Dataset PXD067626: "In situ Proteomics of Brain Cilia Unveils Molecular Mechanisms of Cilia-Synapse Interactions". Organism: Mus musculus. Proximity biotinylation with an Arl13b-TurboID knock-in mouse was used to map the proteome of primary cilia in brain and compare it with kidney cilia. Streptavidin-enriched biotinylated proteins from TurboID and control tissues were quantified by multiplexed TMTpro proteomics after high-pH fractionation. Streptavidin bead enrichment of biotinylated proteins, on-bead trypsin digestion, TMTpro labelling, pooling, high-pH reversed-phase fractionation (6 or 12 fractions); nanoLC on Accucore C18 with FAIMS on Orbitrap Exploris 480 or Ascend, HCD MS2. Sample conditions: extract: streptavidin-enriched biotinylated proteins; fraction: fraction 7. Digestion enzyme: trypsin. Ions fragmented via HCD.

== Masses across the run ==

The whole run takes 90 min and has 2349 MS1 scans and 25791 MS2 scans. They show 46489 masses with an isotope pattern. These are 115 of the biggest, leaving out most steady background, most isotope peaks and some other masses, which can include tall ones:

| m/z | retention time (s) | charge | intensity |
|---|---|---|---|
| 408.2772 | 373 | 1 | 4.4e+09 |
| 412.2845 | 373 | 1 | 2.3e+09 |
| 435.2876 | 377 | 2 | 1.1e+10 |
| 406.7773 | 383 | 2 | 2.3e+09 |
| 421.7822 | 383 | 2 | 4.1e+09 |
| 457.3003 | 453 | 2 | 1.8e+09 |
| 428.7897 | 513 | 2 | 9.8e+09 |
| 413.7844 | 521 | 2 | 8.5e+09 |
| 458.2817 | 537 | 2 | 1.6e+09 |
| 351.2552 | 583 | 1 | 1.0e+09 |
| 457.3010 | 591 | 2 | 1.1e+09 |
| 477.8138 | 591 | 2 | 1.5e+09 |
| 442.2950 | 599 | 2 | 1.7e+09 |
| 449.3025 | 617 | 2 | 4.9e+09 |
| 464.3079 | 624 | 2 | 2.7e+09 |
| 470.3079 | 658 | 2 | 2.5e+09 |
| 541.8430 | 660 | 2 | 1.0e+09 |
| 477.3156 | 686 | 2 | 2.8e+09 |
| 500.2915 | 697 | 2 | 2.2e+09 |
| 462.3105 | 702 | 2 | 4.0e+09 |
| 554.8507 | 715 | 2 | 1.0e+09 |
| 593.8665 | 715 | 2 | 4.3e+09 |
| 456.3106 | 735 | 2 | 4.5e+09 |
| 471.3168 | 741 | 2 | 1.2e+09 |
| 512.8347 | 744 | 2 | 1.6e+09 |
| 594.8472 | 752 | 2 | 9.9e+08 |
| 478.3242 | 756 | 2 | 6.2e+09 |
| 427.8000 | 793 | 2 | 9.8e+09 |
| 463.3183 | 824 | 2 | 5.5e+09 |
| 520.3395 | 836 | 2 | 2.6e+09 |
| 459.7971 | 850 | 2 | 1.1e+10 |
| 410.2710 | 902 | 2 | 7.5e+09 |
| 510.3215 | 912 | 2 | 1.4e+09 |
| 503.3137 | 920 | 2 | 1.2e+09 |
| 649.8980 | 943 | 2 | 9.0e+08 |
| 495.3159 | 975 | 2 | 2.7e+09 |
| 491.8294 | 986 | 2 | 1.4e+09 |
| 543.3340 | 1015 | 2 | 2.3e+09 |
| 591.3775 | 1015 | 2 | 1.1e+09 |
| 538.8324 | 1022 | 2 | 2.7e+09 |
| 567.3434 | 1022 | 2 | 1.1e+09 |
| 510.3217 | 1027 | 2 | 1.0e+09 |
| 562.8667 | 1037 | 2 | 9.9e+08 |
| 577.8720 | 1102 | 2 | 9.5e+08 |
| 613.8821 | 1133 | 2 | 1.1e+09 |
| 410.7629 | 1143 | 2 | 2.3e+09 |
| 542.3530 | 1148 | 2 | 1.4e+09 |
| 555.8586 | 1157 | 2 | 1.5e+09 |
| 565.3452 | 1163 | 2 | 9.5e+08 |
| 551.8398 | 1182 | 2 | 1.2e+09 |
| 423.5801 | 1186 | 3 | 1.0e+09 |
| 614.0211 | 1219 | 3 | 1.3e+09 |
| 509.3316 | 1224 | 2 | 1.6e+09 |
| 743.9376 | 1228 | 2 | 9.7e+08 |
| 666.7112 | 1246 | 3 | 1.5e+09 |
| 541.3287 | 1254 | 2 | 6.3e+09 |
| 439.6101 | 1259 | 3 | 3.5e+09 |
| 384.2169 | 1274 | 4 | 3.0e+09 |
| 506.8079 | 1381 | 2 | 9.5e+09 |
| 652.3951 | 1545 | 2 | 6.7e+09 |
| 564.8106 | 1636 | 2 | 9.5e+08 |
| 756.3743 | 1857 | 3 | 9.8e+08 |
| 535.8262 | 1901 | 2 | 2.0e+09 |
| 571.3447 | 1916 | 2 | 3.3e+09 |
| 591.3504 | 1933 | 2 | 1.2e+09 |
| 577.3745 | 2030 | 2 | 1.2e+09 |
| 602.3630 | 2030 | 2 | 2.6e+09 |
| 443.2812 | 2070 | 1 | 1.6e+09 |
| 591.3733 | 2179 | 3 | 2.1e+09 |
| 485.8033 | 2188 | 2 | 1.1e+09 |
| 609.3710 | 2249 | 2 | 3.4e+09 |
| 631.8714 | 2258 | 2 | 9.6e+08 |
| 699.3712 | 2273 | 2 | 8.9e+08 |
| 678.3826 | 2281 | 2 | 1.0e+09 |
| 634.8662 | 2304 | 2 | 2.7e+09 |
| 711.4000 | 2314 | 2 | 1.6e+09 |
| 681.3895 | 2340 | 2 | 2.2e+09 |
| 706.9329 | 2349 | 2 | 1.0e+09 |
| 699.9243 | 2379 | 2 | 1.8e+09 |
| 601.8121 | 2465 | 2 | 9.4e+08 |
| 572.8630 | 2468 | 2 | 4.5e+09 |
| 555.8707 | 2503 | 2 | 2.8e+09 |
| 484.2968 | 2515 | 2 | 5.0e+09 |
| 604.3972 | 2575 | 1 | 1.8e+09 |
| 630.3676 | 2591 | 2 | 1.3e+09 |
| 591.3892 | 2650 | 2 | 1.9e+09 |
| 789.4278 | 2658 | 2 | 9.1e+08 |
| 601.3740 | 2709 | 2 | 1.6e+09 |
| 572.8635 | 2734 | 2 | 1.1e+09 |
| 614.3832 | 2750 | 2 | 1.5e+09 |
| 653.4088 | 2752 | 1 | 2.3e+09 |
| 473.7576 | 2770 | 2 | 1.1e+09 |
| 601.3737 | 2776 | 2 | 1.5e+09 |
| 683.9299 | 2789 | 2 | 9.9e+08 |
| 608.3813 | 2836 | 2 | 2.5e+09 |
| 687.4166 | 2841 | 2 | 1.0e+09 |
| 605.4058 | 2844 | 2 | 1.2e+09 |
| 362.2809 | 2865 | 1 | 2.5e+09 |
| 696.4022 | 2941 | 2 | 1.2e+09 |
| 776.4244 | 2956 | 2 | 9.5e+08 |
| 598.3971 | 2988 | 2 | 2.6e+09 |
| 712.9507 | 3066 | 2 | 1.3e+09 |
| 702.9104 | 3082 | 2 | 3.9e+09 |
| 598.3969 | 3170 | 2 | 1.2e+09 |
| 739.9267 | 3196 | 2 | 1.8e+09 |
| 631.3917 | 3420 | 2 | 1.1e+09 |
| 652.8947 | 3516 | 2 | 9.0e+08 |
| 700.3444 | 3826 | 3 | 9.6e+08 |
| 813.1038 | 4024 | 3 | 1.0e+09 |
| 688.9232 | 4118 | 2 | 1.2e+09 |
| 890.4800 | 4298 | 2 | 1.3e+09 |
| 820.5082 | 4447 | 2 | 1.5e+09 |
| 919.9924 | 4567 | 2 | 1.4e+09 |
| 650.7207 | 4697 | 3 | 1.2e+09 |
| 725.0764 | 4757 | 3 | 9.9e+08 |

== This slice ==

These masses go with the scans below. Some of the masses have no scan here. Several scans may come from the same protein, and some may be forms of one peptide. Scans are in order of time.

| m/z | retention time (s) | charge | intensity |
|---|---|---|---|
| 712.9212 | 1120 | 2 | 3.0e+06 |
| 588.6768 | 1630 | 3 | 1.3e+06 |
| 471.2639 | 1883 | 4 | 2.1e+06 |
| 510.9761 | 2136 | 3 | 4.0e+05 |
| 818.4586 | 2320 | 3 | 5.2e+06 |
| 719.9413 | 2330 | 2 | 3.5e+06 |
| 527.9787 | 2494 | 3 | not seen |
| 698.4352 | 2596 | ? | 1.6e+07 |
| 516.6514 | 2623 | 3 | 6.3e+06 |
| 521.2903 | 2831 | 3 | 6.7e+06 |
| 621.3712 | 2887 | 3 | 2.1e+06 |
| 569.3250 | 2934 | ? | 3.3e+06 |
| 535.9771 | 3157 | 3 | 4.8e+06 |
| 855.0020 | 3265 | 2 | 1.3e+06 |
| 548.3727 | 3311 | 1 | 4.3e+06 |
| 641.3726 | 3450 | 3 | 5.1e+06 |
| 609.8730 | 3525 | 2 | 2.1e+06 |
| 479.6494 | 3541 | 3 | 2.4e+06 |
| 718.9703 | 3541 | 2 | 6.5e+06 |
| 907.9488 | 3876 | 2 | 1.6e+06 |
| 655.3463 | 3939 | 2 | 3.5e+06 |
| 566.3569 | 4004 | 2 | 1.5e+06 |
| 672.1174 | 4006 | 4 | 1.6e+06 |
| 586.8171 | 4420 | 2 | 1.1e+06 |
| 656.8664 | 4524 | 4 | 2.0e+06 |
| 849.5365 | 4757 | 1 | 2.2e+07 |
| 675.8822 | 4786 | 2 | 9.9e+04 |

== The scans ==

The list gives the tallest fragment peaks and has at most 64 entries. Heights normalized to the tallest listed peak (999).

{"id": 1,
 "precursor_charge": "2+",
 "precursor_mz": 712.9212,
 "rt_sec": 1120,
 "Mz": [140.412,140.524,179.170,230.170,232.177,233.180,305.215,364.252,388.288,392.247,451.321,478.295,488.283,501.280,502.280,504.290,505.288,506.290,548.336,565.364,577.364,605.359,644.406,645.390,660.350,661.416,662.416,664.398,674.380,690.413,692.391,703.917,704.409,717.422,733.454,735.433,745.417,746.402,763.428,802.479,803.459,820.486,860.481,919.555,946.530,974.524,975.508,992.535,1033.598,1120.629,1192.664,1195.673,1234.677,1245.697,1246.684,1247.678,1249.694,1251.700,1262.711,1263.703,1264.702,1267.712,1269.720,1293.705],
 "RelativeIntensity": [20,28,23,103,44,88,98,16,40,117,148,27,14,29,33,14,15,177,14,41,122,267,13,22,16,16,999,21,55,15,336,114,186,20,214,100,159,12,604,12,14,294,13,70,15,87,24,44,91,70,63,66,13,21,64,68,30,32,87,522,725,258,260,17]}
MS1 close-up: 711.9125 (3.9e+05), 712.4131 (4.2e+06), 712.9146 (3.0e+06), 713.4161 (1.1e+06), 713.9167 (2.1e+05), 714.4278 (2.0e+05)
Annotated peaks: {"305.215": "intact tag", "364.252": "a(1)", "392.247": "b(1)", "451.321": "y(1)", "478.295": "a(2)", "488.283": "b(2)-H2O", "506.290": "b(2)", "548.336": "y(2)-NH3", "565.364": "y(2)", "577.364": "a(3)", "605.359": "b(3)", "644.406": "y(3)-H2O", "645.390": "y(3)-NH3", "662.416": "y(3)", "664.398": "a(4)", "674.380": "b(4)-H2O", "692.391": "b(4)", "703.917": "parent-H2O++", "704.409": "parent-NH3++", "733.454": "y(4)", "735.433": "a(5)", "745.417": "b(5)-H2O", "746.402": "b(5)-NH3", "763.428": "b(5)", "802.479": "y(5)-H2O", "803.459": "y(5)-NH3", "820.486": "y(5)", "860.481": "b(6)", "919.555": "y(6)", "946.530": "a(7)", "974.524": "b(7)", "1033.598": "y(7)"}
Potential peptides:
  (+304.21)-SNVSAPNK(+304.21) - 0.99
Protein: Phosphatidylinositide phosphatase SAC2 (Inpp5f, Q8CDA1)

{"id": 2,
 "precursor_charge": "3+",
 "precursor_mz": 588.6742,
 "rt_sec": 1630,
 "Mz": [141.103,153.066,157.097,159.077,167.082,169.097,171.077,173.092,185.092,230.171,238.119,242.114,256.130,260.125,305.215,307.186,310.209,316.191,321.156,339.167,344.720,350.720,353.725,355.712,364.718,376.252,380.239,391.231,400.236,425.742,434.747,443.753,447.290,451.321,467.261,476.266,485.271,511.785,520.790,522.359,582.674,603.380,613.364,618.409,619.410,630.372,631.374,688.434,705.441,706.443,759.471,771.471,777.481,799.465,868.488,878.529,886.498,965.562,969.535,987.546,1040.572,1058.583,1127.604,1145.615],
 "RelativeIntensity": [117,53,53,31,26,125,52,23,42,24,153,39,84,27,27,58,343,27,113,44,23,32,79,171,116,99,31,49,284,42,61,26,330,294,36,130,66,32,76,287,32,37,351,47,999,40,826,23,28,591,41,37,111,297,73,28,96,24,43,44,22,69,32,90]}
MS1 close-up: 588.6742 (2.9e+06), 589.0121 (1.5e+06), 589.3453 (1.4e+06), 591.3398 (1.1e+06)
Annotated peaks: {"141.103": "int AP-CO", "157.097": "int PS-CO", "159.077": "int AS", "167.082": "int PS-H2O", "169.097": "int AP", "173.092": "int TA", "185.092": "int PS", "238.119": "int APS-H2O", "242.114": "int AST-H2O", "256.130": "int APS", "260.125": "int AST", "305.215": "intact tag", "310.209": "y(3)++", "344.720": "y(4)-H2O++", "353.725": "y(4)++", "376.252": "b(1)", "380.239": "y(5)-H2O++", "447.290": "b(2)", "451.321": "y(1)", "522.359": "y(2)", "582.674": "parent-H2O+++", "603.380": "a(4)", "613.364": "b(4)-H2O", "619.410": "y(3)", "631.374": "b(4)", "688.434": "y(4)-H2O", "706.443": "y(4)", "759.471": "y(5)-H2O", "771.471": "a(6)", "777.481": "y(5)", "799.465": "b(6)", "868.488": "b(7)-H2O", "878.529": "y(6)", "886.498": "b(7)", "965.562": "y(7)", "969.535": "b(8)-H2O", "987.546": "b(8)", "1040.572": "b(9)-H2O", "1058.583": "b(9)", "1127.604": "b(10)-H2O", "1145.615": "b(10)"}
Potential peptides:
  (+304.21)-AAPSPASTASPAK(+304.21) - 0.99
Protein: Clathrin coat assembly protein AP180 (Snap91, Q61548)

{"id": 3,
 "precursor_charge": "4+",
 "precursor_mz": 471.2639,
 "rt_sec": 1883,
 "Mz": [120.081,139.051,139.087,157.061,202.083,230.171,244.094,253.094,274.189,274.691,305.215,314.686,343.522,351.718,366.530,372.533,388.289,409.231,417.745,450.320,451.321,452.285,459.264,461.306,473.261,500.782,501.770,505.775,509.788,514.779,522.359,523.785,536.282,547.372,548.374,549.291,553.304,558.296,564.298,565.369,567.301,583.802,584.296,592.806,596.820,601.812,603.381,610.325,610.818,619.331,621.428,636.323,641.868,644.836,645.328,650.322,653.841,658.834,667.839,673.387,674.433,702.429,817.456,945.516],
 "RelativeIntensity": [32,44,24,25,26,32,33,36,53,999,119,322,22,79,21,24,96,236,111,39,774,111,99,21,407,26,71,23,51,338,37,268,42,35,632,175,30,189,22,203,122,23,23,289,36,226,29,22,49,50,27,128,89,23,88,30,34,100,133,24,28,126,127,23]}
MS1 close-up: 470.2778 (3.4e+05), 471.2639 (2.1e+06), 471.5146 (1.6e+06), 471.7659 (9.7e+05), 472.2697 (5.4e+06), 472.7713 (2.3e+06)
Annotated peaks: {"120.081": "Imm-F", "202.083": "int SN", "244.094": "int DQ", "253.094": "int HD", "274.691": "y(2)++", "305.215": "intact tag", "351.718": "b(3)++", "409.231": "b(4)++", "451.321": "y(1)", "452.285": "b(1)", "473.261": "b(5)++", "514.779": "b(6)-H2O++", "523.785": "b(6)++", "548.374": "y(2)", "558.296": "b(7)-H2O++", "565.369": "b(2)", "567.301": "b(7)++", "601.812": "b(8)-H2O++", "610.818": "b(8)++", "658.834": "b(9)-H2O++", "667.839": "b(9)++", "674.433": "a(3)", "702.429": "b(3)", "817.456": "b(4)", "945.516": "b(5)"}
Potential peptides:
  (+304.21)-FIHDQTSSNPK(+304.21) - 0.99
Protein: Tricarboxylate transport protein, mitochondrial (Slc25a1, Q8JZU2)

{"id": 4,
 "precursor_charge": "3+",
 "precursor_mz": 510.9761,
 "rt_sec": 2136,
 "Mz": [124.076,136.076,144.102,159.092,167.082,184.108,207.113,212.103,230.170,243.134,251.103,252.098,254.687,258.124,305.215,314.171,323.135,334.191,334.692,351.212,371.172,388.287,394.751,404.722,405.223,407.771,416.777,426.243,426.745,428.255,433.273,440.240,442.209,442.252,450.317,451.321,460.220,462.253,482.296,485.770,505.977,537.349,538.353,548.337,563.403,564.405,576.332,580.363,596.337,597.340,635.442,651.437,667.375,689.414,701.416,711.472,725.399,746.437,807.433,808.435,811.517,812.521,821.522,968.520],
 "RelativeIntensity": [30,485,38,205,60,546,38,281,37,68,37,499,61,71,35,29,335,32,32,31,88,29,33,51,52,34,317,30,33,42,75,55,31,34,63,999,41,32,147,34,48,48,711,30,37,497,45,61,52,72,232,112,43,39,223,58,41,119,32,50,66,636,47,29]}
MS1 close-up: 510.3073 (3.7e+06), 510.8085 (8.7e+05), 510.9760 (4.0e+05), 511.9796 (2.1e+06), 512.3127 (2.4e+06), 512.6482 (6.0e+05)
Annotated peaks: {"136.076": "Imm-Y", "305.215": "intact tag", "433.273": "b(1)", "451.321": "y(1)", "564.405": "y(2)", "596.337": "b(2)", "635.442": "y(3)", "667.375": "b(3)", "807.433": "b(5)-H2O"}
Potential peptides:
  (+304.21)-QYAGTAALK(+304.21) - 0.98
Protein: Phosphatidylinositide phosphatase SAC2 (Inpp5f, Q8CDA1)

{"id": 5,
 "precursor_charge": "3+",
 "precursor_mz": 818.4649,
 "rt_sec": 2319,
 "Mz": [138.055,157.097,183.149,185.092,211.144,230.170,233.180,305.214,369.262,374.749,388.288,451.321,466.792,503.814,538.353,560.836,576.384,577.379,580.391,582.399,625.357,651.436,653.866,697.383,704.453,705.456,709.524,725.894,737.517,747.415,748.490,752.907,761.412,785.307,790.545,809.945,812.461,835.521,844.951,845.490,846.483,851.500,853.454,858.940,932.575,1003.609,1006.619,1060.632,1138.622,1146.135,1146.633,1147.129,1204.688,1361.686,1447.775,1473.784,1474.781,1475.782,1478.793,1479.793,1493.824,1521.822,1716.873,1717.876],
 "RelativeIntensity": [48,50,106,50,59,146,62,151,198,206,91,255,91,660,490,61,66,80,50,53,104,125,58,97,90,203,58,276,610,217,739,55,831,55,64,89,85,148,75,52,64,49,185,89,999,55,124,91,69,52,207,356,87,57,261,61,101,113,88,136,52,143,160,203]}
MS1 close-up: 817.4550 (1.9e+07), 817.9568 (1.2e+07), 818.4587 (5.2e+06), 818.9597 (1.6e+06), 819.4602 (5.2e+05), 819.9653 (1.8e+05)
Annotated peaks: {"157.097": "int PS-CO", "183.149": "int PL-CO", "185.092": "int PS", "211.144": "int PL", "305.214": "intact tag", "369.262": "b(1)++", "374.749": "y(4)++", "451.321": "y(1)", "466.792": "y(6)++", "503.814": "b(4)++", "538.353": "y(2)", "560.836": "b(5)++", "625.357": "b(6)++", "651.436": "y(3)", "653.866": "b(7)++", "697.383": "b(8)++", "709.524": "a(1)", "725.894": "b(9)++", "737.517": "b(1)", "748.490": "y(4)", "761.412": "b(10)++", "809.945": "b(11)++", "812.461": "parent-H2O+++", "835.521": "y(5)", "853.454": "b(12)++", "858.940": "y(15)++", "932.575": "y(6)", "1003.609": "y(7)", "1006.619": "b(4)", "1060.632": "y(8)", "1204.688": "y(10)", "1447.775": "y(12)", "1493.824": "a(10)", "1521.822": "b(10)", "1716.873": "y(15)", "1717.876": "y(15) isotope"}
Potential peptides:
  (+304.21)-K(+304.21)PGN(+0.98)NEGSGAPSPLSK(+304.21) - 0.98
Protein: Clathrin coat assembly protein AP180 (Snap91, Q61548)

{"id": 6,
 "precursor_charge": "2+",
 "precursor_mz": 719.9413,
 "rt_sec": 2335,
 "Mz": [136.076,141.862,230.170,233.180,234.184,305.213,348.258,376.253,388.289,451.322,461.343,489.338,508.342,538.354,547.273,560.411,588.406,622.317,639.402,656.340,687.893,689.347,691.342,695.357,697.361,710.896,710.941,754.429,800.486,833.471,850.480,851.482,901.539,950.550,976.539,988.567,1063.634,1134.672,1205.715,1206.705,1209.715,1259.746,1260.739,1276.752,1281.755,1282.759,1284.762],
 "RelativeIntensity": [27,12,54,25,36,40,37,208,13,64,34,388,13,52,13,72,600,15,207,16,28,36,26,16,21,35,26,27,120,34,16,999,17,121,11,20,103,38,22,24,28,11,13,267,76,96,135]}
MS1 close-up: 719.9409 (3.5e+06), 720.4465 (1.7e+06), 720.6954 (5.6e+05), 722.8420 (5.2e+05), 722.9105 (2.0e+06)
Annotated peaks: {"305.213": "intact tag", "348.258": "a(1)", "376.253": "b(1)", "451.322": "y(1)", "461.343": "a(2)", "489.338": "b(2)", "538.354": "y(2)", "560.411": "a(3)", "588.406": "b(3)", "710.941": "parent-H2O++", "754.429": "y(4)", "833.471": "y(5)-H2O", "851.482": "y(5)", "901.539": "b(6)", "950.550": "y(6)", "988.567": "b(7)", "1063.634": "y(7)"}
Potential peptides:
  (+304.21)-ALVPESSK(+304.21) - 0.99
Protein: LBH domain containing 1 (Lbhd1, A0A087WPA0)

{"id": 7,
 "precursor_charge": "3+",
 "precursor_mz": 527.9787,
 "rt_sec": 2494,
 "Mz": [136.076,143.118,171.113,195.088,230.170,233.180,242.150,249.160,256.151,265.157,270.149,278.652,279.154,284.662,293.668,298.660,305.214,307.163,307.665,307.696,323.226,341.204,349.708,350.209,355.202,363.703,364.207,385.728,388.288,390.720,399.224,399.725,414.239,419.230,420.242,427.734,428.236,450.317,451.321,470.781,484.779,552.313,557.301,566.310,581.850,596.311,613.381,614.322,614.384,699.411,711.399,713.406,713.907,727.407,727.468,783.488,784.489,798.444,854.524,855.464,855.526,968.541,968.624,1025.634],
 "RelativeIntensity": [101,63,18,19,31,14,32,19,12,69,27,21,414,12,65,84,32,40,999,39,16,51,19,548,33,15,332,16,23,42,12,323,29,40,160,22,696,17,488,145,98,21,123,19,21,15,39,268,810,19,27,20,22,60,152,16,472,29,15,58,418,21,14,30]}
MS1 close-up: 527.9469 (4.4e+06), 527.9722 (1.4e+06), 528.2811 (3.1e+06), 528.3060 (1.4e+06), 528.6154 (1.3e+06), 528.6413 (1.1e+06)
Annotated peaks: {"136.076": "Imm-Y", "143.118": "int GI-CO", "171.113": "int GI", "195.088": "int HG", "242.150": "int GIA", "270.149": "b(2)-H2O++", "279.154": "b(2)++", "298.660": "b(3)-H2O++", "305.214": "intact tag", "307.665": "b(3)++", "307.696": "y(2)++", "355.202": "b(4)-H2O++", "364.207": "b(4)++", "390.720": "b(5)-H2O++", "399.725": "b(5)++", "419.230": "b(6)-H2O++", "420.242": "b(1)", "428.236": "b(6)++", "451.321": "y(1)", "484.779": "b(7)++", "557.301": "b(2)", "566.310": "b(8)++", "581.850": "y(8)++", "596.311": "b(3)-H2O", "614.322": "b(3)", "614.384": "y(2)", "699.411": "a(4)", "727.407": "b(4)", "727.468": "y(3)", "784.489": "y(4)", "798.444": "b(5)", "855.464": "b(6)", "855.526": "y(5)", "968.541": "b(7)", "1025.634": "y(7)"}
Potential peptides:
  (+304.21)-N(+0.98)HGIAGLYK(+304.21) - 0.99
Protein: Mitochondrial glutamate carrier 1 (Slc25a22, Q9D6M3)

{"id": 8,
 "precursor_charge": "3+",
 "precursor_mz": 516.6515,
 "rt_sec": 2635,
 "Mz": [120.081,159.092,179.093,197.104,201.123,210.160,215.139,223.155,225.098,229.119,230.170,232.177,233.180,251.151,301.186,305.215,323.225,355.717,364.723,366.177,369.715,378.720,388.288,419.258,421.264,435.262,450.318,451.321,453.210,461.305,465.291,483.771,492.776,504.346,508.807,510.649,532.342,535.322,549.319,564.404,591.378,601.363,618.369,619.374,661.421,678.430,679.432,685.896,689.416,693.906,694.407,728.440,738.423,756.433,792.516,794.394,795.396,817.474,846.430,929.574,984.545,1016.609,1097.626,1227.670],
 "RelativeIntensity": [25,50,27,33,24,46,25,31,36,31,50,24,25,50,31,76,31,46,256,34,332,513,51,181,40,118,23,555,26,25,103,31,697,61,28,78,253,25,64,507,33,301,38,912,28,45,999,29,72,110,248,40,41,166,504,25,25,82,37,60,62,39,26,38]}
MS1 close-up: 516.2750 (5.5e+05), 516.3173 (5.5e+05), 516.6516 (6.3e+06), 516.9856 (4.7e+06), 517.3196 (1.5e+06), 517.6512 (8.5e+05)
Annotated peaks: {"197.104": "int SH-CO", "201.123": "int IS", "223.155": "int HL-CO", "225.098": "int SH", "229.119": "int LD", "251.151": "int HL", "305.215": "intact tag", "366.177": "int HLD", "369.715": "b(4)-H2O++", "378.720": "b(4)++", "419.258": "b(1)", "435.262": "b(5)++", "451.321": "y(1)", "453.210": "int SHLD", "465.291": "y(5)++", "483.771": "b(6)-H2O++", "492.776": "b(6)++", "504.346": "a(2)", "508.807": "y(6)++", "510.649": "parent-H2O+++", "532.342": "b(2)", "549.319": "b(7)++", "564.404": "y(2)", "591.378": "a(3)", "601.363": "b(3)-H2O", "619.374": "b(3)", "661.421": "y(3)-H2O", "679.432": "y(3)", "728.440": "a(4)", "738.423": "b(4)-H2O", "756.433": "b(4)", "792.516": "y(4)", "929.574": "y(5)", "984.545": "b(6)", "1016.609": "y(6)", "1097.626": "b(7)"}
Potential peptides:
  (+304.21)-NISHLDLK(+304.21) - 0.99
Protein: Serine/threonine-protein kinase ULK3 (Ulk3, Q3U3Q1)

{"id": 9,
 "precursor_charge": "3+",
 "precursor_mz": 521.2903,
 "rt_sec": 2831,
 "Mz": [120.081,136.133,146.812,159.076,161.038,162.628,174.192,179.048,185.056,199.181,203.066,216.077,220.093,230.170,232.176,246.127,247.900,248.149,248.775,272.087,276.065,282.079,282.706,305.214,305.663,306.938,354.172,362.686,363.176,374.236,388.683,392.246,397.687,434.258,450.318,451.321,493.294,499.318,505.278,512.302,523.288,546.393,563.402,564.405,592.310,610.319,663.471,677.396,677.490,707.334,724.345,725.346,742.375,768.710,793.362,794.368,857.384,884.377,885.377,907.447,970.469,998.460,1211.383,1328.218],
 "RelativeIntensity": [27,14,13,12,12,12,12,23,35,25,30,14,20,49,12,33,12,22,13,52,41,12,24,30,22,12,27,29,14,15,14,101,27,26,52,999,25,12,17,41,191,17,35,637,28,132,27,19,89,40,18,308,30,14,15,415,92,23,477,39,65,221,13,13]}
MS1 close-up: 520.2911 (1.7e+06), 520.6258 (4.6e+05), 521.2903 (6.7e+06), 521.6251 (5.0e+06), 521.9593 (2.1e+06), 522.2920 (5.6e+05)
Annotated peaks: {"185.056": "int SD-H2O", "203.066": "int SD", "276.065": "int DC(+57.02)", "282.706": "y(2)++", "305.214": "intact tag", "392.246": "b(1)", "451.321": "y(1)", "505.278": "b(2)-H2O", "523.288": "b(2)", "546.393": "y(2)-H2O", "564.405": "y(2)", "592.310": "b(3)-H2O", "610.319": "b(3)", "677.490": "y(3)", "707.334": "b(4)-H2O", "725.346": "b(4)", "857.384": "a(5)", "885.377": "b(5)", "970.469": "a(6)", "998.460": "b(6)"}
Potential peptides:
  (+304.21)-SMSDC(+57.02)LIK(+304.21) - 0.99
Protein: Mitochondrial glutamate carrier 1 (Slc25a22, Q9D6M3)

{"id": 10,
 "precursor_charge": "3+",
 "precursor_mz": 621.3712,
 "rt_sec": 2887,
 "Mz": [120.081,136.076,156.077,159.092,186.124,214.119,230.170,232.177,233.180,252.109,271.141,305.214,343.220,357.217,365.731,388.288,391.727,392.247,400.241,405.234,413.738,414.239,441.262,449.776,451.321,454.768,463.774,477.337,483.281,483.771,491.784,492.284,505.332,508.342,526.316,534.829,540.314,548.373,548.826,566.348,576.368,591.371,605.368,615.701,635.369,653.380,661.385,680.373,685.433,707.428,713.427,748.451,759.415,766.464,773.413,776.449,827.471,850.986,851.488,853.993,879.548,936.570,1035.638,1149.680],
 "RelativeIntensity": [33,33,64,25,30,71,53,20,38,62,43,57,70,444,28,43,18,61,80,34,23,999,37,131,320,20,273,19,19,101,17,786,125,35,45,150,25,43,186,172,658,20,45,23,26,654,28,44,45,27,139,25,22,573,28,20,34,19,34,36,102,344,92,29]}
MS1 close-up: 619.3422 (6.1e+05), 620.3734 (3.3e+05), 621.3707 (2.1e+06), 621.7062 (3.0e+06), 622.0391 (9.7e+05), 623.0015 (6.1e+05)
Annotated peaks: {"186.124": "int NV-CO", "214.119": "int NV", "252.109": "int HN", "271.141": "int NVG", "305.214": "intact tag", "357.217": "b(4)++", "392.247": "b(1)", "405.234": "b(5)-H2O++", "414.239": "b(5)++", "451.321": "y(1)", "454.768": "b(6)-H2O++", "463.774": "b(6)++", "477.337": "a(2)", "483.281": "b(7)-H2O++", "483.771": "b(7)-NH3++", "492.284": "b(7)++", "505.332": "b(2)", "540.314": "b(8)-NH3++", "548.373": "a(3)", "548.826": "b(8)++", "566.348": "y(2)", "576.368": "b(3)", "605.368": "b(9)++", "615.701": "parent-NH3+++", "635.369": "y(3)-H2O", "653.380": "y(3)", "685.433": "a(4)", "713.427": "b(4)", "748.451": "y(4)-H2O", "766.464": "y(4)", "827.471": "b(5)", "879.548": "y(5)", "936.570": "y(6)", "1035.638": "y(7)", "1149.680": "y(8)"}
Potential peptides:
  (+304.21)-SLAHNVGIISDK(+304.21) - 0.99
Protein: Disintegrin and metalloproteinase domain-containing protein 22 (Adam22, Q9R1V6)

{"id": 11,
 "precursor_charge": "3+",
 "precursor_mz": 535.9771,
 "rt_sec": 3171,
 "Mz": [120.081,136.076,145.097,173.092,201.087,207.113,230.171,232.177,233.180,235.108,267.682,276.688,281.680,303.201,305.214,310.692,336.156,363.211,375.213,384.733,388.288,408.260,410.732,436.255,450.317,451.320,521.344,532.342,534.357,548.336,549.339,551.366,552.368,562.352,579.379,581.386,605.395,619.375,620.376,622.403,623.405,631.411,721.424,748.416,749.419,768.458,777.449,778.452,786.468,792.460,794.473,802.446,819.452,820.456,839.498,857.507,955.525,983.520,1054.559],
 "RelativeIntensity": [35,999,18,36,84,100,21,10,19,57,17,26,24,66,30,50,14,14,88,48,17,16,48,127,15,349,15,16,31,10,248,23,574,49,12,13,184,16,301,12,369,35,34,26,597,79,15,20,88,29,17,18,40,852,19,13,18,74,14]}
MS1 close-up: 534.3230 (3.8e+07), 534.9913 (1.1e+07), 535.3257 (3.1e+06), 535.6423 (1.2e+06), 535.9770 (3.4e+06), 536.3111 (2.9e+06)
Annotated peaks: {"136.076": "Imm-Y", "145.097": "int AT-CO", "173.092": "int AT", "201.087": "int AE", "207.113": "int AY-CO", "235.108": "int AY", "267.682": "y(2)-H2O++", "276.688": "y(2)++", "303.201": "y(3)-H2O++", "305.214": "intact tag", "336.156": "int YAT", "384.733": "y(4)-H2O++", "408.260": "a(1)", "436.255": "b(1)", "451.320": "y(1)", "521.344": "a(2)", "534.357": "y(2)-H2O", "549.339": "b(2)", "552.368": "y(2)", "605.395": "y(3)-H2O", "620.376": "b(3)", "623.405": "y(3)", "721.424": "a(4)", "749.419": "b(4)", "768.458": "y(4)-H2O", "786.468": "y(4)", "792.460": "a(5)", "802.446": "b(5)-H2O", "820.456": "b(5)", "839.498": "y(5)-H2O", "857.507": "y(5)", "955.525": "a(6)", "983.520": "b(6)", "1054.559": "b(7)"}
Potential peptides:
  (+304.21)-MIAEAYATK(+304.21) - 0.99
Protein: Tetratricopeptide repeat protein 7B (Ttc7b, E9Q6P5)

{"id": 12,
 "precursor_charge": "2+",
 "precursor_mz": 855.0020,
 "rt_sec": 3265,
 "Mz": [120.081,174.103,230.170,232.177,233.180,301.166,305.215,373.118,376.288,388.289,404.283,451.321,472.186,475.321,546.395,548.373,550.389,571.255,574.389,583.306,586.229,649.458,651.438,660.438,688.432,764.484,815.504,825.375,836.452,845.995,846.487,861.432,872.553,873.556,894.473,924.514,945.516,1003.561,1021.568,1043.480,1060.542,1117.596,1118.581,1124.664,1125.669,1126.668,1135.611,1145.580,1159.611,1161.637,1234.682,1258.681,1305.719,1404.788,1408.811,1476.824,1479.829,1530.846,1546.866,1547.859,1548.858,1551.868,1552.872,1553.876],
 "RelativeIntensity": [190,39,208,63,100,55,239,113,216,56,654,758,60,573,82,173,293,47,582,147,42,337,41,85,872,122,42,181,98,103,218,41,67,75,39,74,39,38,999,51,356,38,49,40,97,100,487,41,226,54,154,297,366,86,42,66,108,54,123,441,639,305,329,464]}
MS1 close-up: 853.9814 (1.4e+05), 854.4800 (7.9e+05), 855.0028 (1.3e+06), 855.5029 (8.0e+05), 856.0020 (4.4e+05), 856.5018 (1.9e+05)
Annotated peaks: {"305.215": "intact tag", "373.118": "int PC(+57.02)D", "376.288": "a(1)", "404.283": "b(1)", "451.321": "y(1)", "472.186": "int PC(+57.02)DV", "475.321": "b(2)", "546.395": "a(3)", "550.389": "y(2)", "571.255": "int PC(+57.02)DVV", "574.389": "b(3)", "649.458": "y(3)", "660.438": "a(4)", "688.432": "b(4)", "764.484": "y(4)", "845.995": "parent-H2O++", "846.487": "parent-NH3++", "924.514": "y(5)", "945.516": "b(6)", "1003.561": "y(6)-H2O", "1021.568": "y(6)", "1060.542": "b(7)", "1117.596": "y(7)-H2O", "1118.581": "y(7)-NH3", "1135.611": "y(7)", "1159.611": "b(8)", "1234.682": "y(8)", "1258.681": "b(9)", "1305.719": "y(9)"}
Potential peptides:
  (+304.21)-VAVNPC(+57.02)DVVK(+304.21) - 0.99
Protein: Mitochondrial glutamate carrier 1 (Slc25a22, Q9D6M3)

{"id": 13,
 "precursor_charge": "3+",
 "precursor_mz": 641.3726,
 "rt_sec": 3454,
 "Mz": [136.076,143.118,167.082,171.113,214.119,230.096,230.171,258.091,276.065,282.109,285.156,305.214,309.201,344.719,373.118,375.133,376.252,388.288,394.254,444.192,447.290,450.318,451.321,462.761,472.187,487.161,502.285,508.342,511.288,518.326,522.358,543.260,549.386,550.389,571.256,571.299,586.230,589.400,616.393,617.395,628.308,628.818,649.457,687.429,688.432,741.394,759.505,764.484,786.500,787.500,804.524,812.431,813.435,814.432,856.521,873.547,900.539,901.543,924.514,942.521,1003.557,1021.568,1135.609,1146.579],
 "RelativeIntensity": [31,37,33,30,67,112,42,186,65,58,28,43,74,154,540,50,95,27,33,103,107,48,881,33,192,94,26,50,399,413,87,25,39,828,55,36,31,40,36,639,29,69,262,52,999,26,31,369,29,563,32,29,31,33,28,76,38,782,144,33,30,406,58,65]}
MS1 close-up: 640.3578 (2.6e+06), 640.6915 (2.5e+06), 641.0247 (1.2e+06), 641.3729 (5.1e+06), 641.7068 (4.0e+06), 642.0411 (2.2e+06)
Against scan 12, the neutral mass is about 213.11 Da heavier. Recurring here: that scan's y(1), y(2), y(3), y(4), y(5), y(6) and y(7). Moved by the same mass: that scan's b(1) to 617.395 (b(4) here), b(2) to 688.432 (b(5) here), b(3) to 787.500 (b(6) here), b(4) to 901.543 (b(7) here).
Annotated peaks: {"143.118": "int AV-CO", "171.113": "int AV", "214.119": "int VN", "230.096": "int PC(+57.02)-CO", "258.091": "int PC(+57.02)", "276.065": "int C(+57.02)D", "285.156": "int AVN", "305.214": "intact tag", "373.118": "int PC(+57.02)D", "375.133": "int C(+57.02)DV", "376.252": "b(1)", "447.290": "b(2)", "451.321": "y(1)", "462.761": "y(5)++", "472.187": "int PC(+57.02)DV", "487.161": "int NPC(+57.02)D", "502.285": "y(6)-H2O++", "511.288": "y(6)++", "518.326": "b(3)", "550.389": "y(2)", "571.256": "int PC(+57.02)DVV", "589.400": "a(4)", "617.395": "b(4)", "649.457": "y(3)", "688.432": "b(5)", "759.505": "a(6)", "764.484": "y(4)", "787.500": "b(6)", "873.547": "a(7)", "901.543": "b(7)", "924.514": "y(5)", "1003.557": "y(6)-H2O", "1021.568": "y(6)", "1135.609": "y(7)"}
Potential peptides:
  (+304.21)-AAAVAVNPC(+57.02)DVVK(+304.21) - 0.99
Protein: Mitochondrial glutamate carrier 1 (Slc25a22, Q9D6M3)

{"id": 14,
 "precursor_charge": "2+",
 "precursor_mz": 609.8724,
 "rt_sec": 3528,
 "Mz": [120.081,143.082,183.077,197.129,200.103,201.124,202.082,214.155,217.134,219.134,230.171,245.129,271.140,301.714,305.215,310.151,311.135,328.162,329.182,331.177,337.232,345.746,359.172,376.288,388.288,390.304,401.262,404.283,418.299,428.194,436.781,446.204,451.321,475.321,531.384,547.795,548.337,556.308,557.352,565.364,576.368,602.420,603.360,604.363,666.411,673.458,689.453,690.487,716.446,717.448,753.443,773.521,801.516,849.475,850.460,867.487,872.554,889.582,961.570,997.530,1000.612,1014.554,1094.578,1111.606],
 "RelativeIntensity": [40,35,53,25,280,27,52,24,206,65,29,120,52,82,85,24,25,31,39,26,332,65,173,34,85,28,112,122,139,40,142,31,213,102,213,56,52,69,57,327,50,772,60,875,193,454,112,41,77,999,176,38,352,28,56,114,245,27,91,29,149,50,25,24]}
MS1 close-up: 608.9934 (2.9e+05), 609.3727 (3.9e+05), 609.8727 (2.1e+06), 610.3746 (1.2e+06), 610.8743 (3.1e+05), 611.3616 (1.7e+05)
Annotated peaks: {"201.124": "y(2)-H2O", "219.134": "y(2)", "271.140": "int AAQ", "305.215": "intact tag", "328.162": "int QAQ", "329.182": "y(3)-H2O", "390.304": "a(1)", "418.299": "b(1)", "531.384": "b(2)", "602.420": "b(3)", "673.458": "b(4)", "773.521": "a(5)", "801.516": "b(5)", "872.554": "b(6)", "1000.612": "b(7)"}
Potential peptides:
  (+304.21)-ILAAQAQLS - 0.99
Protein: Mitochondrial glutamate carrier 1 (Slc25a22, Q9D6M3)

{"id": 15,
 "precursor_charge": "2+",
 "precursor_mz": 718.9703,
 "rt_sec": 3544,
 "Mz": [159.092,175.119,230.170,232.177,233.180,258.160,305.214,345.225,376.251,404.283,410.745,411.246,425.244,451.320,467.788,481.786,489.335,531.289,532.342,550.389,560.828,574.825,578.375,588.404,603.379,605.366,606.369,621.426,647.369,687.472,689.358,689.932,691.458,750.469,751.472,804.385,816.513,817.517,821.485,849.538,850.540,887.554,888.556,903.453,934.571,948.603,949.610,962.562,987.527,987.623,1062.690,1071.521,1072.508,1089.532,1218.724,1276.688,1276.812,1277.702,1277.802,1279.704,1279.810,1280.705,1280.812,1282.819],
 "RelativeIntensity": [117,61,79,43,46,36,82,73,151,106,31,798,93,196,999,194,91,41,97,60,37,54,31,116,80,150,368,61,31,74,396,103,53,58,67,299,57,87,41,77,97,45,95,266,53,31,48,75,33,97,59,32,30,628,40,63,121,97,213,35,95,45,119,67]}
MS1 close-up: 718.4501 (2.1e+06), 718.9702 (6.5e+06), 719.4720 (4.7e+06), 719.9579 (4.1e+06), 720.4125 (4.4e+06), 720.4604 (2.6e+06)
Annotated peaks: {"305.214": "intact tag", "376.251": "b(1)", "451.320": "y(1)", "489.335": "b(2)", "550.389": "y(2)", "588.404": "b(3)", "621.426": "y(3)", "687.472": "b(4)", "750.469": "y(4)", "816.513": "b(5)", "849.538": "y(5)", "887.554": "b(6)", "948.603": "y(6)"}
Potential peptides:
  (+304.21)-ALVVEAVK(+304.21) - 0.90
Protein: Serine/threonine-protein kinase ULK3 (Ulk3, Q3U3Q1)

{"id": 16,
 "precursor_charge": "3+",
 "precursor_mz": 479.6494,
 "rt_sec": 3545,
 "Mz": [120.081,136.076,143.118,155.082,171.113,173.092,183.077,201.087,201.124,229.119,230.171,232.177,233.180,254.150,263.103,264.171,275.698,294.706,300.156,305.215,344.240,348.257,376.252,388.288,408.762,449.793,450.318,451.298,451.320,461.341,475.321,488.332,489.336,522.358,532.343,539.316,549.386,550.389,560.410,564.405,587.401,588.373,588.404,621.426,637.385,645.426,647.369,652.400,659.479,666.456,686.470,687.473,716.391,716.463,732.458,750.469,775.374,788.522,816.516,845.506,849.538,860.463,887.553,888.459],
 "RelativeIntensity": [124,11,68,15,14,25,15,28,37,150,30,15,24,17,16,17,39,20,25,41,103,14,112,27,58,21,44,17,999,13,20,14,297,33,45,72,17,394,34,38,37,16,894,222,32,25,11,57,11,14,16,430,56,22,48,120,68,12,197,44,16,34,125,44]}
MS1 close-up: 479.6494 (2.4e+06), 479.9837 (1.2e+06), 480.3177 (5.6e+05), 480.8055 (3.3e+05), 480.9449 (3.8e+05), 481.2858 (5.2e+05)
The same neutral mass as scan 15, at another charge and at about the same time. Shared peaks include scan 15's b(4), b(5), b(6), y(1), y(2), y(3), y(4) and y(5).
Annotated peaks: {"143.118": "int AV-CO", "171.113": "int AV", "173.092": "int EA-CO", "183.077": "int EA-H2O", "201.087": "int EA", "201.124": "int VE-CO", "229.119": "int VE", "275.698": "y(2)++", "300.156": "int VEA", "305.215": "intact tag", "348.257": "a(1)", "376.252": "b(1)", "451.320": "y(1)", "461.341": "a(2)", "489.336": "b(2)", "550.389": "y(2)", "560.410": "a(3)", "588.404": "b(3)", "621.426": "y(3)", "659.479": "a(4)", "687.473": "b(4)", "732.458": "y(4)-H2O", "750.469": "y(4)", "788.522": "a(5)", "816.516": "b(5)", "849.538": "y(5)", "887.553": "b(6)"}
Potential peptides:
  (+304.21)-ALVVEAVK(+304.21) - 0.99
Protein: Serine/threonine-protein kinase ULK3 (Ulk3, Q3U3Q1)

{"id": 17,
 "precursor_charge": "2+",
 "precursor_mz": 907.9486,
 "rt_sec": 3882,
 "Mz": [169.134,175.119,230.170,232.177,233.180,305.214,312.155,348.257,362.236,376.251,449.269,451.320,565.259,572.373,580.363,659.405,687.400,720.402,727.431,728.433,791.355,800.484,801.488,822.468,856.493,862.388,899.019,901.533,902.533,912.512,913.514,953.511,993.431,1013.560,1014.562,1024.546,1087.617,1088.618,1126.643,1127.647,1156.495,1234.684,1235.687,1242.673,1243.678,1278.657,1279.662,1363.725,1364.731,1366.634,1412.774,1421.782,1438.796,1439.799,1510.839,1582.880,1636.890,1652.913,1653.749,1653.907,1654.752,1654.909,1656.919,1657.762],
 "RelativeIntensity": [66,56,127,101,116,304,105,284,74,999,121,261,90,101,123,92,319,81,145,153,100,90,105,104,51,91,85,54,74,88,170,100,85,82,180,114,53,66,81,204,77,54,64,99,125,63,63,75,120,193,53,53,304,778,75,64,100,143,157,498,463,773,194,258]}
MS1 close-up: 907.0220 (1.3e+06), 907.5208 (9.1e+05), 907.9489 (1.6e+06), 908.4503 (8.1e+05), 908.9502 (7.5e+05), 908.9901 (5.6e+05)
Annotated peaks: {"175.119": "y(1)", "305.214": "intact tag", "362.236": "b(1)", "449.269": "b(2)", "565.259": "y(4)", "659.405": "b(4)", "791.355": "y(6)", "822.468": "b(5)", "862.388": "y(7)", "953.511": "b(6)", "993.431": "y(8)", "1024.546": "b(7)", "1156.495": "y(9)", "1366.634": "y(11)"}
Potential peptides:
  (+304.21)-GSPLYMAPEMVC(+57.02)R - 0.90
Protein: Serine/threonine-protein kinase ULK3 (Ulk3, Q3U3Q1)

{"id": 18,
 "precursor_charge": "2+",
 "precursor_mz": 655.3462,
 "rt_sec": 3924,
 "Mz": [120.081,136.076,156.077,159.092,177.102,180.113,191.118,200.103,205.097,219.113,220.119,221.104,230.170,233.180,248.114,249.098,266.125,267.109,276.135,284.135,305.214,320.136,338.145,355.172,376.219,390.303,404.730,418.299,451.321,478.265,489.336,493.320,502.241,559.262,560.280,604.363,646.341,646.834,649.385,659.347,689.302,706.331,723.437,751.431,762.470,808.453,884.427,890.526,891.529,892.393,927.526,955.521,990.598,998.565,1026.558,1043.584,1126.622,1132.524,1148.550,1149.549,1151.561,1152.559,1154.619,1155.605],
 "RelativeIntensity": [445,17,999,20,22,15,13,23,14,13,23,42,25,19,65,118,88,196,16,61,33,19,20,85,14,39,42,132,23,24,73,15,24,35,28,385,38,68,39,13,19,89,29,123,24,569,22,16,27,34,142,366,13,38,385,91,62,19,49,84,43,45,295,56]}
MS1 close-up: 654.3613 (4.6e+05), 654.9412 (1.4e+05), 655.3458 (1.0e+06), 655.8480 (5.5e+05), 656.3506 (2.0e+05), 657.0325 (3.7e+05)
Annotated peaks: {"120.081": "Imm-F", "156.077": "y(1)", "177.102": "int FG-CO", "191.118": "int FA-CO", "200.103": "int AQ", "205.097": "int FG", "219.113": "int FA", "266.125": "y(2)-H2O", "267.109": "y(2)-NH3", "276.135": "int GFA", "284.135": "y(2)", "305.214": "intact tag", "338.145": "y(3)-NH3", "355.172": "y(3)", "390.303": "a(1)", "418.299": "b(1)", "489.336": "b(2)", "502.241": "y(4)", "559.262": "y(5)", "604.363": "b(3)", "646.341": "parent-H2O++", "646.834": "parent-NH3++", "689.302": "y(6)-NH3", "706.331": "y(6)", "723.437": "a(4)", "751.431": "b(4)", "808.453": "b(5)", "892.393": "y(8)", "927.526": "a(6)", "955.521": "b(6)", "998.565": "a(7)", "1026.558": "b(7)", "1126.622": "a(8)", "1154.619": "b(8)"}
Potential peptides:
  (+304.21)-LADFGFAQH - 0.99
Protein: Serine/threonine-protein kinase ULK3 (Ulk3, Q3U3Q1)

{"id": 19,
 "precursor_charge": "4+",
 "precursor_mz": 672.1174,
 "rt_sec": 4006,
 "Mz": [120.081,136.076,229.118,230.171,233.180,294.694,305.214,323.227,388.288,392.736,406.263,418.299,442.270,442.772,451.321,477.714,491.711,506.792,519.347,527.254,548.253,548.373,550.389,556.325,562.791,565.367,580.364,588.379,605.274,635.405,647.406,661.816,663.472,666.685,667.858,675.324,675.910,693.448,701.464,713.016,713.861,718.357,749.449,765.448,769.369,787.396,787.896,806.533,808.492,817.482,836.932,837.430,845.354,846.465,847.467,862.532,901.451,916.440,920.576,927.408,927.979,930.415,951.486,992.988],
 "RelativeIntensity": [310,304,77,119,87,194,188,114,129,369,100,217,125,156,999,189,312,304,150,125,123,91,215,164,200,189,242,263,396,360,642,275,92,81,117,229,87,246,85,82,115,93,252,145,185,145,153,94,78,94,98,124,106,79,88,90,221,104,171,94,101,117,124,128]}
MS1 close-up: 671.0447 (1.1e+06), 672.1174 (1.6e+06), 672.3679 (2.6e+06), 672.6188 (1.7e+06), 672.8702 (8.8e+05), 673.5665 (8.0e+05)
Annotated peaks: {"120.081": "Imm-F", "136.076": "Imm-Y", "294.694": "y(2)++", "305.214": "intact tag", "392.736": "b(4)++", "406.263": "b(1)", "442.270": "b(5)++", "442.772": "b(5)++ isotope", "451.321": "y(1)", "506.792": "b(6)++", "519.347": "b(2)", "556.325": "b(7)++", "588.379": "y(2)", "647.406": "b(3)", "701.464": "y(3)"}
Potential peptides:
  (+304.21)-TIQHVEVFC(+57.02)YASQDLHK(+304.21) picked at isotope +2 - 0.75
  (+304.21)-TIQHVEVFC(+57.02)YASQ(+0.98)DLHK(+304.21) picked at isotope +1 - 0.15
Protein: Rab proteins geranylgeranyltransferase component A 1 (Chm, Q9QXG2)

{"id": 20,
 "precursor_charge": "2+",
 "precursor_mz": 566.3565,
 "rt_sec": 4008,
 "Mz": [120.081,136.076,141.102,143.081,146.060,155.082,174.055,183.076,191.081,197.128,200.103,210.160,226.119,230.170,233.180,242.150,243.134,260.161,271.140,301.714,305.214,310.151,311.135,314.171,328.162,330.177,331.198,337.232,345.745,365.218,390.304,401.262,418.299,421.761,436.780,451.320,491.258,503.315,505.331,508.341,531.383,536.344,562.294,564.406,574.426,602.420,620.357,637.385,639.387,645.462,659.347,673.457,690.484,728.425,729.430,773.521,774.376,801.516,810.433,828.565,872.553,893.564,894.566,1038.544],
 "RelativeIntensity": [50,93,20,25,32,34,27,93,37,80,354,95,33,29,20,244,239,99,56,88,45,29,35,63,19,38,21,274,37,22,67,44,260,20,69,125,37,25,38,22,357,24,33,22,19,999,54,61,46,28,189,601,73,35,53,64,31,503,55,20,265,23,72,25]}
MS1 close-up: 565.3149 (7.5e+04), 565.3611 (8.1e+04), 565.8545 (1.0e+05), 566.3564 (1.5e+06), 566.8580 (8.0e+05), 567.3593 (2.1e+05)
Relative to scan 14, the neutral mass is about 87.03 Da lighter. The peaks in common include that scan's b(1), b(2), b(3), b(4), b(5) and b(6).
Annotated peaks: {"143.081": "int AA", "200.103": "int AQ", "242.150": "y(2)-H2O", "243.134": "y(2)-NH3", "260.161": "y(2)", "271.140": "int AAQ", "305.214": "intact tag", "314.171": "y(3)-NH3", "328.162": "int QAQ", "331.198": "y(3)", "390.304": "a(1)", "418.299": "b(1)", "531.383": "b(2)", "574.426": "a(3)", "602.420": "b(3)", "645.462": "a(4)", "673.457": "b(4)", "773.521": "a(5)", "801.516": "b(5)", "872.553": "b(6)"}
Potential peptides:
  (+304.21)-ILAAQAQL - 0.99
Protein: Mitochondrial glutamate carrier 1 (Slc25a22, Q9D6M3)

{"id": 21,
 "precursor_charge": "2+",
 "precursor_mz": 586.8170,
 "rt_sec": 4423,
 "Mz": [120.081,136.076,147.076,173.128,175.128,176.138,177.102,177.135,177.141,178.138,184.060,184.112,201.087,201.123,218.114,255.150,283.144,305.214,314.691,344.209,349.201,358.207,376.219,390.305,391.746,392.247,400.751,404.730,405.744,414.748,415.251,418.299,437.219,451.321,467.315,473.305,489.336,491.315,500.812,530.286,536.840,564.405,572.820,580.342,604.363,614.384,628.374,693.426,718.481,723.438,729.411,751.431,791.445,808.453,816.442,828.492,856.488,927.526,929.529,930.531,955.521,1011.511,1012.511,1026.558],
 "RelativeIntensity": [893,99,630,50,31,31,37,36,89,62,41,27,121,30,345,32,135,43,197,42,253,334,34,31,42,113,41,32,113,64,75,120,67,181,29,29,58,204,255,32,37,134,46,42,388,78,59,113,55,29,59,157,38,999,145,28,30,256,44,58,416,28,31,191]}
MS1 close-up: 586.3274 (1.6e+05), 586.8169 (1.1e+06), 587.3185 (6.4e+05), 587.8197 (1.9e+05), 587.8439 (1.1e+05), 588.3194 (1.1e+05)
Relative to scan 18, this peptide measures about 137.06 Da lighter. Shared peaks include scan 18's b(1), b(2), b(3), b(4), b(5), b(6) and b(7). Shifted by that mass: scan 18's y(2) to 147.076 (y(1) here), y(3) to 218.114 (y(2) here).
Annotated peaks: {"120.081": "Imm-F", "147.076": "y(1)", "201.087": "y(2)-NH3", "218.114": "y(2)", "305.214": "intact tag", "390.305": "a(1)", "418.299": "b(1)", "489.336": "b(2)", "604.363": "b(3)", "723.438": "a(4)", "751.431": "b(4)", "808.453": "b(5)", "927.526": "a(6)", "955.521": "b(6)", "1026.558": "b(7)"}
Potential peptides:
  (+304.21)-LADFGFAQ - 0.99
Protein: Serine/threonine-protein kinase ULK3 (Ulk3, Q3U3Q1)

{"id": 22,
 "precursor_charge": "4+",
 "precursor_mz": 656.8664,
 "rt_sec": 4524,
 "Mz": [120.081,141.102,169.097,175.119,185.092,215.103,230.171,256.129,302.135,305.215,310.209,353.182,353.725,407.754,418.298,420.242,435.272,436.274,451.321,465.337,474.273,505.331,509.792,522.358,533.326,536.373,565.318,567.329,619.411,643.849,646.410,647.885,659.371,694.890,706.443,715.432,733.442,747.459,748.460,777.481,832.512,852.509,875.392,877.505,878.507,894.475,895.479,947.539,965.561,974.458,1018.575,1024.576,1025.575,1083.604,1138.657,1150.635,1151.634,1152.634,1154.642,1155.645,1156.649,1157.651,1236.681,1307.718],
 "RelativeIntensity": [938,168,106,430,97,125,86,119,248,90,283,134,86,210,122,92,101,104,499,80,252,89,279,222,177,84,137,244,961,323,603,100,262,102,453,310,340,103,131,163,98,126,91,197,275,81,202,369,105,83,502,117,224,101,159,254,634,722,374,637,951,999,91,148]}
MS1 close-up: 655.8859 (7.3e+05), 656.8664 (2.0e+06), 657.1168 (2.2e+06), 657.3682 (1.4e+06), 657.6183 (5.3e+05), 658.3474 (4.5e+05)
Against scan 2, this peptide measures about 860.44 Da heavier. Recurring here: scan 2's y(1), y(2), y(3), y(3)++, y(4), y(4)++, y(5) and y(7). Shifted by that mass: that scan's b(1) to 1236.681 (b(9) here), b(2) to 1307.718 (b(10) here).
Annotated peaks: {"120.081": "Imm-F", "141.102": "int AP-CO", "169.097": "int AP", "185.092": "int PS", "215.103": "int VD", "256.129": "int APS", "302.135": "int SVD", "305.215": "intact tag", "310.209": "y(3)++", "353.182": "int APSP", "353.725": "y(4)++", "420.242": "b(1)", "451.321": "y(1)", "505.331": "a(2)", "509.792": "y(8)-H2O++", "522.358": "y(2)", "533.326": "b(2)", "567.329": "y(9)++", "619.411": "y(3)", "646.410": "b(3)", "659.371": "y(11)++", "694.890": "y(12)++", "706.443": "y(4)", "715.432": "b(4)-H2O", "733.442": "b(4)", "777.481": "y(5)", "832.512": "b(5)", "947.539": "b(6)", "965.561": "y(7)", "1018.575": "b(7)", "1236.681": "b(9)", "1307.718": "b(10)"}
Potential peptides:
  (+304.21)-DLLSVDAFAAPSPASTASPAK(+304.21) - 0.99
Protein: Clathrin coat assembly protein AP180 (Snap91, Q61548)

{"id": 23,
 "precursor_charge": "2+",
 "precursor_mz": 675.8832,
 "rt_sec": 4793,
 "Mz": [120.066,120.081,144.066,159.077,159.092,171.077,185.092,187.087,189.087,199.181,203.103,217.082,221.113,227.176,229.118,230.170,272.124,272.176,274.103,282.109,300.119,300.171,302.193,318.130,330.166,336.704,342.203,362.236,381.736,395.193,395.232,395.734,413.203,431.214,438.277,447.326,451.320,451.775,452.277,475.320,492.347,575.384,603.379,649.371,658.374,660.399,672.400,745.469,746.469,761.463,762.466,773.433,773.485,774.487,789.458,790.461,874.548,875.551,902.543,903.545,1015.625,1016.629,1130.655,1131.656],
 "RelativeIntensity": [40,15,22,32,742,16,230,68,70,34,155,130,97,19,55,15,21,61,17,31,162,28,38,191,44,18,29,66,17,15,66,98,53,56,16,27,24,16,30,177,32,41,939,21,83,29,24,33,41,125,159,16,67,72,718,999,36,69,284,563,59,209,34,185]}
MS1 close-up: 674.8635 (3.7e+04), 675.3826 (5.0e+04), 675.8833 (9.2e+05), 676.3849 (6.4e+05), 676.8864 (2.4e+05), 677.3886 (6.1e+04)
Annotated peaks: {"120.066": "y(1)", "159.092": "Imm-W", "189.087": "int DT-CO", "199.181": "int II-CO", "203.103": "y(2)-H2O", "217.082": "int DT", "221.113": "y(2)", "227.176": "int II", "229.118": "int ID", "272.176": "int WI-CO", "300.171": "int WI", "318.130": "y(3)-H2O", "330.166": "int IDT", "342.203": "int IID", "362.236": "b(1)", "431.214": "y(4)-H2O", "447.326": "a(2)", "475.320": "b(2)", "575.384": "a(3)", "603.379": "b(3)", "761.463": "a(4)", "789.458": "b(4)", "874.548": "a(5)", "902.543": "b(5)", "1015.625": "b(6)", "1130.655": "b(7)"}
Potential peptides:
  (+304.21)-GLQWIIDTT - 0.99
Protein: MKIAA0205 protein (Lpgat1, Q6A0A4)

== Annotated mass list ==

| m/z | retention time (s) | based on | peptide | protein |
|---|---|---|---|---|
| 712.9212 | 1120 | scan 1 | (+304.21)-SNVSAPNK(+304.21) | Inpp5f |
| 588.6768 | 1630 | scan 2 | (+304.21)-AAPSPASTASPAK(+304.21) | Snap91 |
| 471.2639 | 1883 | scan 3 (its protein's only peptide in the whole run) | (+304.21)-FIHDQTSSNPK(+304.21) | Slc25a1 (rests on one peptide) |
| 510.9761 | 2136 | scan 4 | (+304.21)-QYAGTAALK(+304.21) | Inpp5f |
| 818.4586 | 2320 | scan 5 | (+304.21)-K(+304.21)PGN(+0.98)NEGSGAPSPLSK(+304.21) | Snap91 |
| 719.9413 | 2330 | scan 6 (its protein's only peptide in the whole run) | (+304.21)-ALVPESSK(+304.21) | Lbhd1 (rests on one peptide) |
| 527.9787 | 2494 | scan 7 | (+304.21)-N(+0.98)HGIAGLYK(+304.21) | Slc25a22 |
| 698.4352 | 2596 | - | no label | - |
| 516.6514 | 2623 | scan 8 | (+304.21)-NISHLDLK(+304.21) | Ulk3 |
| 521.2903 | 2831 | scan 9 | (+304.21)-SMSDC(+57.02)LIK(+304.21) | Slc25a22 |
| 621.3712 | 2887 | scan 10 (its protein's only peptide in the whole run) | (+304.21)-SLAHNVGIISDK(+304.21) | Adam22 (rests on one peptide) |
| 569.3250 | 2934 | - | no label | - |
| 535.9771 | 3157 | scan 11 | (+304.21)-MIAEAYATK(+304.21) | Ttc7b |
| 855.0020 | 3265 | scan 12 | (+304.21)-VAVNPC(+57.02)DVVK(+304.21) | Slc25a22 |
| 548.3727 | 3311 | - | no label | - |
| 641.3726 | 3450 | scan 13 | (+304.21)-AAAVAVNPC(+57.02)DVVK(+304.21) | Slc25a22 |
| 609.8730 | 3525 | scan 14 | (+304.21)-ILAAQAQLS | Slc25a22 |
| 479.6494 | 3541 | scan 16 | (+304.21)-ALVVEAVK(+304.21) | Ulk3 |
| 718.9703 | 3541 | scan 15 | (+304.21)-ALVVEAVK(+304.21) | Ulk3 |
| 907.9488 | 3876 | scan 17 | (+304.21)-GSPLYMAPEMVC(+57.02)R | Ulk3 |
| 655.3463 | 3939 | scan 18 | (+304.21)-LADFGFAQH | Ulk3 |
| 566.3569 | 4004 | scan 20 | (+304.21)-ILAAQAQL | Slc25a22 |
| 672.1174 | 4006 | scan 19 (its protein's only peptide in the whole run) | (+304.21)-TIQHVEVFC(+57.02)YASQDLHK(+304.21) picked at isotope +2 (uncertain) | Chm (rests on one peptide) |
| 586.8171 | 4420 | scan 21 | (+304.21)-LADFGFAQ | Ulk3 |
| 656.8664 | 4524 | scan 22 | (+304.21)-DLLSVDAFAAPSPASTASPAK(+304.21) | Snap91 |
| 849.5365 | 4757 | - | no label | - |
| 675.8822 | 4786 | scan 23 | (+304.21)-GLQWIIDTT | Lpgat1 |

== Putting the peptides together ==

- Scans 1 and 4: 2 peptides of Phosphatidylinositide phosphatase SAC2 (Inpp5f, Q8CDA1). These scans cover residues 139-146 and 515-523 of its 1132 residues.
- Scans 2, 5 and 22: 3 peptides of Clathrin coat assembly protein AP180 (Snap91, Q61548). These scans cover residues 289-304 and 610-630 of its 901 residues.
- Scans 7, 9, 12, 13, 14 and 20: 6 peptides of Mitochondrial glutamate carrier 1 (Slc25a22, Q9D6M3). These scans cover residues 48-55, 143-151, 180-188 and 238-250 of its 323 residues.
- Scans 8, 15, 16, 17, 18 and 21: 5 peptides of Serine/threonine-protein kinase ULK3 (Ulk3, Q3U3Q1). These scans cover residues 132-139, 155-163, 175-187 and 286-293 of its 472 residues.